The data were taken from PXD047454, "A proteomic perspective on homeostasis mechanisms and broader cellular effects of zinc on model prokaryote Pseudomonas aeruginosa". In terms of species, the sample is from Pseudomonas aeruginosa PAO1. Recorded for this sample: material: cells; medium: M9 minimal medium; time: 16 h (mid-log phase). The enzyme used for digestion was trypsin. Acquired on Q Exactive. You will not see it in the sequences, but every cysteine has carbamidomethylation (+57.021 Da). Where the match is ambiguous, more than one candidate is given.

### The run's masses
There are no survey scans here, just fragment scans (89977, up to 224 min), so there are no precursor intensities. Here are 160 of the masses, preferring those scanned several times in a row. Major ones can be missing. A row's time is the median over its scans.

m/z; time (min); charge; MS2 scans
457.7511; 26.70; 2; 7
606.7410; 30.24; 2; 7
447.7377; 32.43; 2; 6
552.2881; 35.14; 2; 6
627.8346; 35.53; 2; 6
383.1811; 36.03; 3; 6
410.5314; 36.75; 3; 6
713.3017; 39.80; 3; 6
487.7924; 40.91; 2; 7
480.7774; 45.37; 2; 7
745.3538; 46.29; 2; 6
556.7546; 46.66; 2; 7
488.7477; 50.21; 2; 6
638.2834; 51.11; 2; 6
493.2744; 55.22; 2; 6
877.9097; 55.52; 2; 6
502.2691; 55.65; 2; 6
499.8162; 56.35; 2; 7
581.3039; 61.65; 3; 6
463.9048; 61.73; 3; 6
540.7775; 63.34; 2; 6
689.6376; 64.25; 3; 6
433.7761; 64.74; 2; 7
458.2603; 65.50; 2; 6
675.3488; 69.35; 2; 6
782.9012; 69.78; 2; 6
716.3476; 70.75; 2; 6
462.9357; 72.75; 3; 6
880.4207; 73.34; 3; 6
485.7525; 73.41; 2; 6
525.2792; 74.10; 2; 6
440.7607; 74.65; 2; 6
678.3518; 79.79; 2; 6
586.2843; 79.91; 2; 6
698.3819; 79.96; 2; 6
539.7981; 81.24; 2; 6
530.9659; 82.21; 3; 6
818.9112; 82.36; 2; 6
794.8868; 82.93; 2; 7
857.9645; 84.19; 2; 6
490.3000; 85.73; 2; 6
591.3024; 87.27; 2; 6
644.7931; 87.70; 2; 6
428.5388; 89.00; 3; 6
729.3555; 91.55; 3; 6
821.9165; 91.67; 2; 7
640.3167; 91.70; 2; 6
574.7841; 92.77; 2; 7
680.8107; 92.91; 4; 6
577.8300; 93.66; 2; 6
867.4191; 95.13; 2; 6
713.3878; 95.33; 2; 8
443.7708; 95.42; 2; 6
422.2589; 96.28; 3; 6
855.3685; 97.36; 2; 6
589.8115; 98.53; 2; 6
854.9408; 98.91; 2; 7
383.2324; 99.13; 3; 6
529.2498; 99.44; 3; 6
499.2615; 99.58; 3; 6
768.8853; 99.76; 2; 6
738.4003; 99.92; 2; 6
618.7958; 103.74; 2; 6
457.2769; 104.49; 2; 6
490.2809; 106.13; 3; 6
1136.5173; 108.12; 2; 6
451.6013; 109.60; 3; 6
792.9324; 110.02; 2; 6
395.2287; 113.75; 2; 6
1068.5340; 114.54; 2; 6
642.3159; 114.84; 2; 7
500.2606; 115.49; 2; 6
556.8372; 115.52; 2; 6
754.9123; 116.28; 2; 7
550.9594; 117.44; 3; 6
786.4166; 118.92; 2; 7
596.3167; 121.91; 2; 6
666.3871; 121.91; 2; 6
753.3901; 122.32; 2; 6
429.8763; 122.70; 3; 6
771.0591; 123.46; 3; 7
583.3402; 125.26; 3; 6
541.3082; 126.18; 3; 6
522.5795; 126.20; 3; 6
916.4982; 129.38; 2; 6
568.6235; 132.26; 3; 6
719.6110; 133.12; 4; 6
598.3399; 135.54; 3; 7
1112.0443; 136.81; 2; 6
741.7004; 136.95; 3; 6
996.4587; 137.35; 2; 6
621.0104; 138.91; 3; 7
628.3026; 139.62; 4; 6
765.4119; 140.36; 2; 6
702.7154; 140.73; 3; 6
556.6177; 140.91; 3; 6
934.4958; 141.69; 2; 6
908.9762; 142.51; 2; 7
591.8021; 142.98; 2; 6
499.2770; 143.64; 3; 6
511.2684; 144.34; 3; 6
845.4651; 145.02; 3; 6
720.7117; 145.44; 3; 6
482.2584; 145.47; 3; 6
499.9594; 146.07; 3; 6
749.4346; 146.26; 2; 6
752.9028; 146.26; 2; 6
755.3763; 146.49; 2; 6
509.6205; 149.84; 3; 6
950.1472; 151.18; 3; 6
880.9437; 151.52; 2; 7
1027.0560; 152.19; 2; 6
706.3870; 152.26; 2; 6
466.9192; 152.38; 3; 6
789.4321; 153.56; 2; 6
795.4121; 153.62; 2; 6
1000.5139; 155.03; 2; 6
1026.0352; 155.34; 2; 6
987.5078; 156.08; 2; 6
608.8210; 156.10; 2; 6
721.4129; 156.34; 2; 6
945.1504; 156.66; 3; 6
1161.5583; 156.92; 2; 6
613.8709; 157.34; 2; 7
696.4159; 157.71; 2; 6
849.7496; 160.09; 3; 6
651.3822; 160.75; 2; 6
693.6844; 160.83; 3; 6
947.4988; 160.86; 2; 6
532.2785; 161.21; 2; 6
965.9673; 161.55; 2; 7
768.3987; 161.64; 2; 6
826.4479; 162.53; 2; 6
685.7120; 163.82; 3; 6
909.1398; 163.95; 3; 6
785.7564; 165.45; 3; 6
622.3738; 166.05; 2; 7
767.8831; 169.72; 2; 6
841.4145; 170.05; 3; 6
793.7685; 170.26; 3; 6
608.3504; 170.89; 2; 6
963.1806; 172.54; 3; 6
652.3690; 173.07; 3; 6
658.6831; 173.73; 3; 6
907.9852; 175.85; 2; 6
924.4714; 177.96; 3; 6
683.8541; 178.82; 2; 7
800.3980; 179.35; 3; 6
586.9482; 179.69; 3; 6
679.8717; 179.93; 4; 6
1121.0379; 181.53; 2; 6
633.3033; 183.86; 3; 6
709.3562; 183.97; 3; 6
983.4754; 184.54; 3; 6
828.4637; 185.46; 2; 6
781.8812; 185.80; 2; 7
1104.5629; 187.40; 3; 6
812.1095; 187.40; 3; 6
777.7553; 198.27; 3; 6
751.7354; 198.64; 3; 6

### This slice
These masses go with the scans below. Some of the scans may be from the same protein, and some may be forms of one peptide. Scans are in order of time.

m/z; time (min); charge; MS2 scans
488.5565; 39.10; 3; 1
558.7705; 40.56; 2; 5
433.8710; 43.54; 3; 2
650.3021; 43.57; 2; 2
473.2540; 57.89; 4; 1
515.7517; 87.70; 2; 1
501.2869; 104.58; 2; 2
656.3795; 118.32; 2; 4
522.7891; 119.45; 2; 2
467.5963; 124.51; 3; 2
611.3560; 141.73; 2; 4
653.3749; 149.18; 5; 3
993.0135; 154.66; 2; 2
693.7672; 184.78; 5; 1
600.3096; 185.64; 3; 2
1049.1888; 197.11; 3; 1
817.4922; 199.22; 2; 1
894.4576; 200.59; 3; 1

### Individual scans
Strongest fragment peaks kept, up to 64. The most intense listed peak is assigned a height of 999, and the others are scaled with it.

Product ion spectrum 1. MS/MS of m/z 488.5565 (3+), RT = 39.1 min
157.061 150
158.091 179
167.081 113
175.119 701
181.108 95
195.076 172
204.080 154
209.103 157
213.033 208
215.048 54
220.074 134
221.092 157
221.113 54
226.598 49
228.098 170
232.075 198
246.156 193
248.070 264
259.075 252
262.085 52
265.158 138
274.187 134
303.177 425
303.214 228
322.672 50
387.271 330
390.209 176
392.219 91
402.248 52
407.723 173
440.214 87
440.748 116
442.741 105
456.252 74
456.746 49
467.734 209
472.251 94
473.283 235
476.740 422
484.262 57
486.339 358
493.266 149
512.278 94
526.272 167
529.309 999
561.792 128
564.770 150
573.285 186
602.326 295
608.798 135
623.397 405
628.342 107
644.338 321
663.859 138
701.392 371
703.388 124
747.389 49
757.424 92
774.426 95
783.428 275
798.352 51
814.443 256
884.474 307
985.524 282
Matched peaks: 175.119 y1 +R, 274.187 y2 +V, 387.271 y3 +I, 486.339 y4 +V, 623.397 y5 +H, 783.428 y6 +C, 392.219 y6^2, 884.474 y7 +T, 442.741 y7^2, 985.524 y8 +T, 493.266 y8^2, 573.285 y9^2 +C, 608.798 y10^2 +A, 248.070 b2 +SC, 158.091 y1-NH3, 484.262 y8-H2O^2, 564.770 y9-NH3^2, 220.074 a2
Likeliest peptide: SCACTTCHVIVR
ID confidence: firm
Likely also present: YGIDPEKR, charge 2, m/z 489.26; its peaks: 221.092 b2, 303.214 y2, 529.309 y4, 644.338 y5, 757.424 y6, 814.443 y7

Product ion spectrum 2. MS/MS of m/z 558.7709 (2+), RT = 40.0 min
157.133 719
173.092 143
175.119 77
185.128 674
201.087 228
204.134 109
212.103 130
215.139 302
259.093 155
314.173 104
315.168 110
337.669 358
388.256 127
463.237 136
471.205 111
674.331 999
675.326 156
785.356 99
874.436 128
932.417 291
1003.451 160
Matched peaks: 204.134 y2 +GK, 463.237 y4 +MQ, 674.331 y6 +PN, 337.669 y6^2, 932.417 y8 +EE, 1003.451 y9 +A, 185.128 b2 +LA, 314.173 b3 +E, 785.356 b7, 315.168 y3-NH3, 157.133 a2, 173.092 int. AE-CO, 201.087 int. AE, 212.103 int. PN, 259.093 int. EE, 471.205 int. PNMQ
Likeliest peptide: LAEEPNMQGK
ID confidence: firm

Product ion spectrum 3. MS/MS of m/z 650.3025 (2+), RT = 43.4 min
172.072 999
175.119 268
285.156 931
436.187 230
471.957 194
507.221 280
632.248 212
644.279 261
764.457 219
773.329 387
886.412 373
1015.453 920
Matched peaks: 436.187 y3 +CEK, 507.221 y4 +A, 644.279 y5 +H, 773.329 y6 +E, 886.412 y7 +I, 1015.453 y8 +E, 172.072 b2 +NG, 285.156 b3 +I
Likeliest peptide: NGIEIEHACEK
ID confidence: firm

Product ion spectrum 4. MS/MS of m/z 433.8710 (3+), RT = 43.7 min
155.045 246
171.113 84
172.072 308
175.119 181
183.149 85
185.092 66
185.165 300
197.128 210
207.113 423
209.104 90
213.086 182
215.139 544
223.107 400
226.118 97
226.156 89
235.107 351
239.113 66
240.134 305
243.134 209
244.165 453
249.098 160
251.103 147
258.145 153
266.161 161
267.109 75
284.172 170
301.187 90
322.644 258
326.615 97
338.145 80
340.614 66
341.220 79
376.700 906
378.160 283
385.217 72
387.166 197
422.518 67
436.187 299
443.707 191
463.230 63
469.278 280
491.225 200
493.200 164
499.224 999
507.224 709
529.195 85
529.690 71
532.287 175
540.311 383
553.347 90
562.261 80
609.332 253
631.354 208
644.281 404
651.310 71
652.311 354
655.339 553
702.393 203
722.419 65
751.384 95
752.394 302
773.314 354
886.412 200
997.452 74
The same neutral mass as scan 3, at another charge and at about the same time. The peaks in common include that scan's b2, y3, y4, y5, y6 and y7.
Matched peaks: 436.187 y3 +CEK, 507.224 y4 +A, 644.281 y5 +H, 322.644 y5^2, 773.314 y6 +E, 387.166 y6^2, 886.412 y7 +I, 443.707 y7^2, 172.072 b2 +NG, 258.145 y2-H2O, 378.160 y6-H2O^2, 997.452 y8-H2O, 499.224 y8-H2O^2, 155.045 b2-NH3, 338.145 int. EHA
Likeliest peptide: NGIEIEHACEK
ID confidence: firm
Likely also present: LPDAPAGPK, charge 2, m/z 433.24; its peaks: 244.165 y2, 301.187 y3, 469.278 y5, 540.311 y6, 655.339 y7, 752.394 y8

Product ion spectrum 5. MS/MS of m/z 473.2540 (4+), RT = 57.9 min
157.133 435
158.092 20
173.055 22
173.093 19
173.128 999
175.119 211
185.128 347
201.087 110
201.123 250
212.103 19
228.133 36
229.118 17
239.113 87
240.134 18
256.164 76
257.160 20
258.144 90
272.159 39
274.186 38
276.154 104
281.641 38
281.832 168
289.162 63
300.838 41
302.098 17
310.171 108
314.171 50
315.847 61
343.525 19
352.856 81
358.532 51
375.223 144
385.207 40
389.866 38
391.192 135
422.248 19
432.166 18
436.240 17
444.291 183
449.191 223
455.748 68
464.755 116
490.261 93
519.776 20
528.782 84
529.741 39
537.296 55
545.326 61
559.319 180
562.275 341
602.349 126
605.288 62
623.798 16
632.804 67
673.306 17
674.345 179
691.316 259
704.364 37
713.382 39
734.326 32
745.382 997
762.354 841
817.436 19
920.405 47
Matched peaks: no assignments
Likeliest peptide: none found

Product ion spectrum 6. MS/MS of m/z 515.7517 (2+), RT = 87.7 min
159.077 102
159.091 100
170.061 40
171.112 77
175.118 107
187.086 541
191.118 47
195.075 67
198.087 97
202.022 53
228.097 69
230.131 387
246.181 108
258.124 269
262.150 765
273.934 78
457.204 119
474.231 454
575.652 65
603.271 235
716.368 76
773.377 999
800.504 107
Matched peaks: 175.118 y1 +R, 262.150 y2 +S, 474.231 y4 +PD, 603.271 y5 +E, 773.377 y7 +GL, 258.124 b2 +AW, 457.204 y4-NH3, 230.131 a2, 171.112 int. GL, 159.091 immonium W
Likeliest peptide: AWGLEPDSR
ID confidence: firm

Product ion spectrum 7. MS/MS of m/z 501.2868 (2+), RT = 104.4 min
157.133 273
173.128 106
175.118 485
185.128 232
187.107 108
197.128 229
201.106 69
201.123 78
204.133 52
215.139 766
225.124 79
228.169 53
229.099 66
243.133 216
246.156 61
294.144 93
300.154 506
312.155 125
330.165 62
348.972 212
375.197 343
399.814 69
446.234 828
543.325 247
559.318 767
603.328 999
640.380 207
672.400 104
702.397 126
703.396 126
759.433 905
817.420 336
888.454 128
Matched peaks: 175.118 y1 +R, 375.197 y3 +AE, 446.234 y4 +A, 559.318 y5 +L, 672.400 y6 +L, 759.433 y7 +S, 243.133 b2 +EL, 330.165 b3 +S, 225.124 b2-H2O, 312.155 b3-H2O, 215.139 a2, 173.128 int. LS-CO, 201.123 int. LS
Likeliest peptide: ELSLLAAER
ID confidence: firm
Likely also present: LADVPMLSR, charge 2, m/z 501.27; its peaks: 185.128 b2, 300.154 b3, 603.328 y5, 702.397 y6, 817.420 y7, 888.454 y8

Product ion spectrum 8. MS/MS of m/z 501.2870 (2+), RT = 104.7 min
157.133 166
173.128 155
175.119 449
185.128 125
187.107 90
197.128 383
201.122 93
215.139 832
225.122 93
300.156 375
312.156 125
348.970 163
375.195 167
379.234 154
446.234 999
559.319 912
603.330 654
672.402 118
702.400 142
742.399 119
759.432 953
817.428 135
The same precursor as scan 7 and at about the same time. The peaks in common include that scan's y1, y3, y4, y5, y6 and y7.
Matched peaks: 175.119 y1 +R, 375.195 y3 +AE, 446.234 y4 +A, 559.319 y5 +L, 672.402 y6 +L, 759.432 y7 +S, 225.122 b2-H2O, 312.156 b3-H2O, 215.139 a2, 157.133 int. LA-CO, 173.128 int. LS-CO, 185.128 int. LA, 201.122 int. LS
Likeliest peptide: ELSLLAAER
ID confidence: firm

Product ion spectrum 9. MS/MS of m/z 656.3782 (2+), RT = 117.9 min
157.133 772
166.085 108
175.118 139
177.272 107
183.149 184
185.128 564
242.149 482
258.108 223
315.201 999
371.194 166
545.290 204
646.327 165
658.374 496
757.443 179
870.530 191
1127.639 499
Matched peaks: 315.201 y3 +PAK, 545.290 y5 +TE, 658.374 y6 +L, 757.443 y7 +V, 870.530 y8 +L, 1127.639 y11 +GAE, 185.128 b2 +AL, 242.149 b3 +G, 157.133 a2, 258.108 int. GAE, 371.194 int. LGAE
Likeliest peptide: ALGAELVLTEPAK
ID confidence: firm

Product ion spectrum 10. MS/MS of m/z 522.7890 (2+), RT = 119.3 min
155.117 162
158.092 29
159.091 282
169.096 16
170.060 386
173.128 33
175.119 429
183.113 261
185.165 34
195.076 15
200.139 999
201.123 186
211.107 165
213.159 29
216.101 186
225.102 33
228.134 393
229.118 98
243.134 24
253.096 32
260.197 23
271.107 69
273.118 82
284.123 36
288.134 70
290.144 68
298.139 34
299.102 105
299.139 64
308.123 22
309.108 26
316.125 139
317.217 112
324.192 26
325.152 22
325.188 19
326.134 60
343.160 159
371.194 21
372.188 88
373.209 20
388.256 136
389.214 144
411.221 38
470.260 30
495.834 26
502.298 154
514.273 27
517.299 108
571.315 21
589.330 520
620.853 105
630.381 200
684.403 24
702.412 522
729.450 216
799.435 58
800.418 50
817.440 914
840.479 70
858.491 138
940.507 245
Matched peaks: 175.119 y1 +R, 290.144 y2 +D, 389.214 y3 +V, 502.298 y4 +L, 589.330 y5 +S, 702.412 y6 +L, 817.440 y7 +D, 228.134 b2 +NL, 343.160 b3 +D, 158.092 y1-NH3, 273.118 y2-NH3, 372.188 y3-NH3, 571.315 y5-H2O, 684.403 y6-H2O, 799.435 y7-H2O, 800.418 y7-NH3, 211.107 b2-NH3, 325.152 b3-H2O, 326.134 b3-NH3, 200.139 a2, 514.273 precursor-NH3^2, 173.128 int. LS-CO, 183.113 int. LS-H2O, 185.165 int. LV-CO, 201.123 int. LS, 213.159 int. LV, 229.118 int. LD
Likeliest peptide: NLDLSLVDR
ID confidence: firm
Likely also present: WEVIEAGLK, charge 2, m/z 522.79; its peaks: 260.197 y2, 317.217 y3, 388.256 y4, 517.299 y5, 630.381 y6, 729.450 y7, 858.491 y8

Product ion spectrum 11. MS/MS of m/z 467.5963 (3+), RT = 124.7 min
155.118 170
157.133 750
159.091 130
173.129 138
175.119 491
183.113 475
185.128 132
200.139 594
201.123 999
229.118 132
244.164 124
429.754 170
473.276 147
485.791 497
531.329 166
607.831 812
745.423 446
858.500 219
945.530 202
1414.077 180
Relative to scan 10, this peptide measures about 356.20 Da heavier. Shifted by that mass: scan 10's y1 to 531.329 (y4 here), y3 to 745.423 (y6 here), y4 to 858.500 (y7 here), y5 to 945.530 (y8 here).
Matched peaks: 531.329 y4, 745.423 y6 +VD, 858.500 y7 +L, 429.754 y7^2, 945.530 y8 +S, 473.276 y8^2, 200.139 a2
Likeliest peptide: NLDLSLVDRVEK
ID confidence: good

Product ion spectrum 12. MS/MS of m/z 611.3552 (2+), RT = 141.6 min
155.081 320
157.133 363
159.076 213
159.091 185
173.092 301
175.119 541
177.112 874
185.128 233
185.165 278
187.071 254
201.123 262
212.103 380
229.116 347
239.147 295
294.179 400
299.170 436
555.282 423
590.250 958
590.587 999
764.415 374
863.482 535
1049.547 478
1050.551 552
Matched peaks: no assignments
Likeliest peptide: unknown

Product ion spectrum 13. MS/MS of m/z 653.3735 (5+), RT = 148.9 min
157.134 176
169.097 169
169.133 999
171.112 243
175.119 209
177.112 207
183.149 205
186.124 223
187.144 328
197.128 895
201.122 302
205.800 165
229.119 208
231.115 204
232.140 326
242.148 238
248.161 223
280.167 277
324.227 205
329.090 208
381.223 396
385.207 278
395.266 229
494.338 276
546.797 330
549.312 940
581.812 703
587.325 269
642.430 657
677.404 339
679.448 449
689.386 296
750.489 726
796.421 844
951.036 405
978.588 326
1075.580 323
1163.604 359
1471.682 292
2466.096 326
Matched peaks: 381.223 y3 +PHK, 549.312 y5 +PA, 677.404 y6 +K, 581.812 y11^2, 796.421 y15^2, 951.036 y18^2 +PVI, 186.124 b2 +GK, 679.448 b7, 750.489 b8 +A, 978.588 b10 +VE, 169.097 b2-NH3, 242.148 int. AVA, 324.227 int. PIL, 385.207 int. PVTS, 395.266 int. PILA
Likeliest peptide: GKPILAVAVEPVTSPVISQTLAGEEVKPAPHK
ID confidence: good

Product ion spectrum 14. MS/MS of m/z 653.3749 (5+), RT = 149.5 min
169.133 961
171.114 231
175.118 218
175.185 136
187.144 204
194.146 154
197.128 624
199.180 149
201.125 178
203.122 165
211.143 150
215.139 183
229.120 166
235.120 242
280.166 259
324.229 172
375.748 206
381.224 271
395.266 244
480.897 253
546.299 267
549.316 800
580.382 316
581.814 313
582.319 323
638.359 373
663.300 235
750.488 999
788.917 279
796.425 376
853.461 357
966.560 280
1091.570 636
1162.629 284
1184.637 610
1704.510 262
The same precursor as scan 13. Recurring here: scan 13's b8, y3, y5, y11^2 and y15^2.
Matched peaks: 381.224 y3 +PHK, 549.316 y5 +PA, 1091.570 y10, 546.299 y10^2, 1162.629 y11 +A, 581.814 y11^2, 638.359 y12^2 +L, 796.425 y15^2 +SQT, 580.382 b6, 750.488 b8 +VA, 375.748 b8^2, 169.133 int. PV-CO, 171.114 int. AV, 187.144 int. TL-CO, 197.128 int. PV, 201.125 int. VT, 211.143 int. PI, 215.139 int. TL, 229.120 int. VE, 235.120 int. PH, 324.229 int. PIL, 395.266 int. PILA, 582.319 y11^2+i
Likeliest peptide: GKPILAVAVEPVTSPVISQTLAGEEVKPAPHK
ID confidence: good

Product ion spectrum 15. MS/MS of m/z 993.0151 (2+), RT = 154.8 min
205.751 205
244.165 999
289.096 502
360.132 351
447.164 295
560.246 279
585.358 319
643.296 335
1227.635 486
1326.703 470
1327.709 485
Matched peaks: 244.165 y2 +PK, 585.358 y5 +VEI, 1227.635 y11, 1326.703 y12 +V, 560.246 b5, 289.096 int. CQ, 360.132 int. CQA, 447.164 int. SCQA, 1327.709 y12+i
Likeliest peptide: LSCQAVVADEDLVVEIPK
ID confidence: good

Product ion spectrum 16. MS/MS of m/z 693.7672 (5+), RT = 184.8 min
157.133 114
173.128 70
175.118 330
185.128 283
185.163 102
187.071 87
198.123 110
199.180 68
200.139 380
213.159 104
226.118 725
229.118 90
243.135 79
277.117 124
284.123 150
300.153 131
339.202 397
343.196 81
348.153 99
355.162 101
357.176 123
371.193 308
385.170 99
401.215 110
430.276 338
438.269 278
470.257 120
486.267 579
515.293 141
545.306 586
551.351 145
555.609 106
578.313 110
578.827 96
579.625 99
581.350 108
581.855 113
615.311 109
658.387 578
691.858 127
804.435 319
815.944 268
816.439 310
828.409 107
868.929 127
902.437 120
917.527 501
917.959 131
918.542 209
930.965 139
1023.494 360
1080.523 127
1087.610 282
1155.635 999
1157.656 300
Matched peaks: 175.118 y1 +R, 430.276 y4 +AAL, 545.306 y5 +D, 658.387 y6 +L, 1155.635 y11, 578.313 y11^2, 815.944 y15^2, 226.118 b2 +PQ, 339.202 b3 +I, 438.269 b4 +V, 551.351 b5 +I, 555.609 b15^3, 917.959 b17^2 +AV, 198.123 a2, 157.133 int. AL-CO, 185.128 int. AL, 185.163 int. IV-CO, 187.071 int. AD, 200.139 int. AK, 213.159 int. IV, 229.118 int. LD, 277.117 int. FE, 284.123 int. PEG, 300.153 int. LDA, 348.153 int. FEA, 355.162 int. PEGA, 357.176 int. EGAV, 371.193 int. LDAA, 385.170 int. PGET, 816.439 y15^2+i
Likeliest peptide: PQIVILPHADHCPEGAVFEAKPGETILDAALR
ID confidence: good

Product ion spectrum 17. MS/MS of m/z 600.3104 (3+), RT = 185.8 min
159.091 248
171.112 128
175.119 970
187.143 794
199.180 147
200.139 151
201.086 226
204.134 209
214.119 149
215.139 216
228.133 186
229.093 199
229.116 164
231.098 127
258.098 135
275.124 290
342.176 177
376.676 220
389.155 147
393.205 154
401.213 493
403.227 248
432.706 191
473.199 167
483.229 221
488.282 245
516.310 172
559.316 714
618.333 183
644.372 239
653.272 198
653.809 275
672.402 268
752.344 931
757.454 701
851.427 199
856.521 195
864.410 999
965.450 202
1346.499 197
Matched peaks: 175.119 y1 +R, 403.227 y3 +VE, 516.310 y4 +L, 644.372 y5 +Q, 757.454 y6 +L, 856.521 y7 +V, 473.199 b5, 342.176 int. AQAA
Likeliest peptide: QDASAQAAEAVLQLVER
ID confidence: good

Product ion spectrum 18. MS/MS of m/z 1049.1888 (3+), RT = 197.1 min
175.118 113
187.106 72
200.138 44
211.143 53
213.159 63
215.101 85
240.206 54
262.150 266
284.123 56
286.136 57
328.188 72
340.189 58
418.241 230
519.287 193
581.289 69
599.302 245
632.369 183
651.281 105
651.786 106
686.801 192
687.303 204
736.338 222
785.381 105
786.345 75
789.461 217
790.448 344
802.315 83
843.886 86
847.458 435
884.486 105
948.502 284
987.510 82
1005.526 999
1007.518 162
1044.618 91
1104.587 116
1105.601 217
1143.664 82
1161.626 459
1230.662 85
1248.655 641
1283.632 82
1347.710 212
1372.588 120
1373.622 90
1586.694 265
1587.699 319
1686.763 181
Matched peaks: 175.118 y1 +R, 262.150 y2 +S, 418.241 y4 +GV, 519.287 y5 +T, 632.369 y6 +L, 790.448 y8 +GT, 847.458 y9 +G, 948.502 y10 +T, 1005.526 y11 +G, 1104.587 y12 +V, 1161.626 y13 +G, 1248.655 y14 +S, 1347.710 y15 +V, 599.302 b6, 785.381 b7 +W, 1372.588 b13, 1586.694 b15 +VD, 987.510 y11-H2O, 1230.662 y14-H2O, 1007.518 y22-NH3^2, 581.289 b6-H2O, 187.106 int. VS, 213.159 int. VL, 215.101 int. VD, 284.123 int. GPE, 286.136 int. AVD, 328.188 int. DVL, 1587.699 b15+i
Likeliest peptide: TTGPEIWNDTEGAVDVLVSGVGTGGTLTGVSR
ID confidence: firm

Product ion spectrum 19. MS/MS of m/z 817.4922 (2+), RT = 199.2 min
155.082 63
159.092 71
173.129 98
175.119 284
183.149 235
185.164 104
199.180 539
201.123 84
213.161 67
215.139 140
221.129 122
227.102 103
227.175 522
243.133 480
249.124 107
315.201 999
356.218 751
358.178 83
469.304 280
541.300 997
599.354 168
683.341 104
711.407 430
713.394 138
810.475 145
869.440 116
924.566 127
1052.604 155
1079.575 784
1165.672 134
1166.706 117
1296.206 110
Matched peaks: 315.201 y3 +PAK, 541.300 y5 +PE, 711.407 y7 +GI, 810.475 y8 +V, 1052.604 y10 +EL, 227.175 b2 +IL, 356.218 b3 +E, 469.304 b4 +L, 201.123 y2-NH3, 199.180 a2, 185.164 int. LV-CO, 213.161 int. LV, 215.139 int. LE-CO, 227.102 int. PE, 243.133 int. LE
Likeliest peptide: ILELLELVGIPEPAK
ID confidence: firm

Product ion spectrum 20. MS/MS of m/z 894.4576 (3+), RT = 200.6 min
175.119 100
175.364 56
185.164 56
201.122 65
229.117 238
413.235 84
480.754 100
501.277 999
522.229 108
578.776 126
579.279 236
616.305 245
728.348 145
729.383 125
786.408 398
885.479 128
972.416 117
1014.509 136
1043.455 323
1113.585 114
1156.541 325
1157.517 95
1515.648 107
Matched peaks: 175.119 y1 +R, 501.277 y4 +PQT, 616.305 y5 +D, 729.383 y6 +L, 786.408 y7 +G, 885.479 y8 +V, 1014.509 y9 +E, 1113.585 y10 +V, 972.416 b9, 1043.455 b10 +A, 1156.541 b11 +I, 201.122 int. ID-CO, 229.117 int. ID, 413.235 int. AIID
Likeliest peptide: IGSEAEQEQAIIDALVEVGLDPQTR
ID confidence: good

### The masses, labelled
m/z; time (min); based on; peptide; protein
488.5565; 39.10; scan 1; SCACTTCHVIVR; fdx
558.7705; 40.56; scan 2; LAEEPNMQGK; cysK
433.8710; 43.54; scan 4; NGIEIEHACEK; fdx
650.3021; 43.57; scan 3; NGIEIEHACEK; fdx
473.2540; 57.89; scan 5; unknown; -
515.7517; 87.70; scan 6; AWGLEPDSR; fdx
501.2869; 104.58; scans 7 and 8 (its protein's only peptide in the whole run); ELSLLAAER; Probable 3-hydroxyisobutyrate dehydrogenase (Q9I3E1) (rests on one peptide)
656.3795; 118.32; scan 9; ALGAELVLTEPAK; cysK
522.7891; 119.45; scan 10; NLDLSLVDR; cysK
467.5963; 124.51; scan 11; NLDLSLVDRVEK; cysK
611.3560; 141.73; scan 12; unknown; -
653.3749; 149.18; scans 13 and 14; GKPILAVAVEPVTSPVISQTLAGEEVKPAPHK; cysK
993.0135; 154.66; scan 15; LSCQAVVADEDLVVEIPK; fdx
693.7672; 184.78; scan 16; PQIVILPHADHCPEGAVFEAKPGETILDAALR; fdx
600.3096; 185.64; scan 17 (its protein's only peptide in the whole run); QDASAQAAEAVLQLVER; lpxB (rests on one peptide)
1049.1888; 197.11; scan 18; TTGPEIWNDTEGAVDVLVSGVGTGGTLTGVSR; cysK
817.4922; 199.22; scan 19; ILELLELVGIPEPAK; ABC-type dipeptide transporter (Q9I2T7)
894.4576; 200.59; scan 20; IGSEAEQEQAIIDALVEVGLDPQTR; ABC-type dipeptide transporter (Q9I2T7)

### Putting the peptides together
- Scans 1, 3, 4, 6, 15 and 16: 5 peptides of 2Fe-2S ferredoxin (fdx, Q51383). These scans cover residues 2-56 and 76-102 of its 112 residues.
- Scans 2, 9, 10, 11, 13, 14 and 18: 6 peptides of Cysteine synthase (cysK, Q9I0D3). These scans cover residues 108-120, 158-189, 196-227, 239-250 and 285-294 of its 324 residues.
- Scans 19 and 20: 2 peptides of ABC-type dipeptide transporter (PA1807, Q9I2T7). These scans cover residues 134-148 and 393-417 of its 536 residues.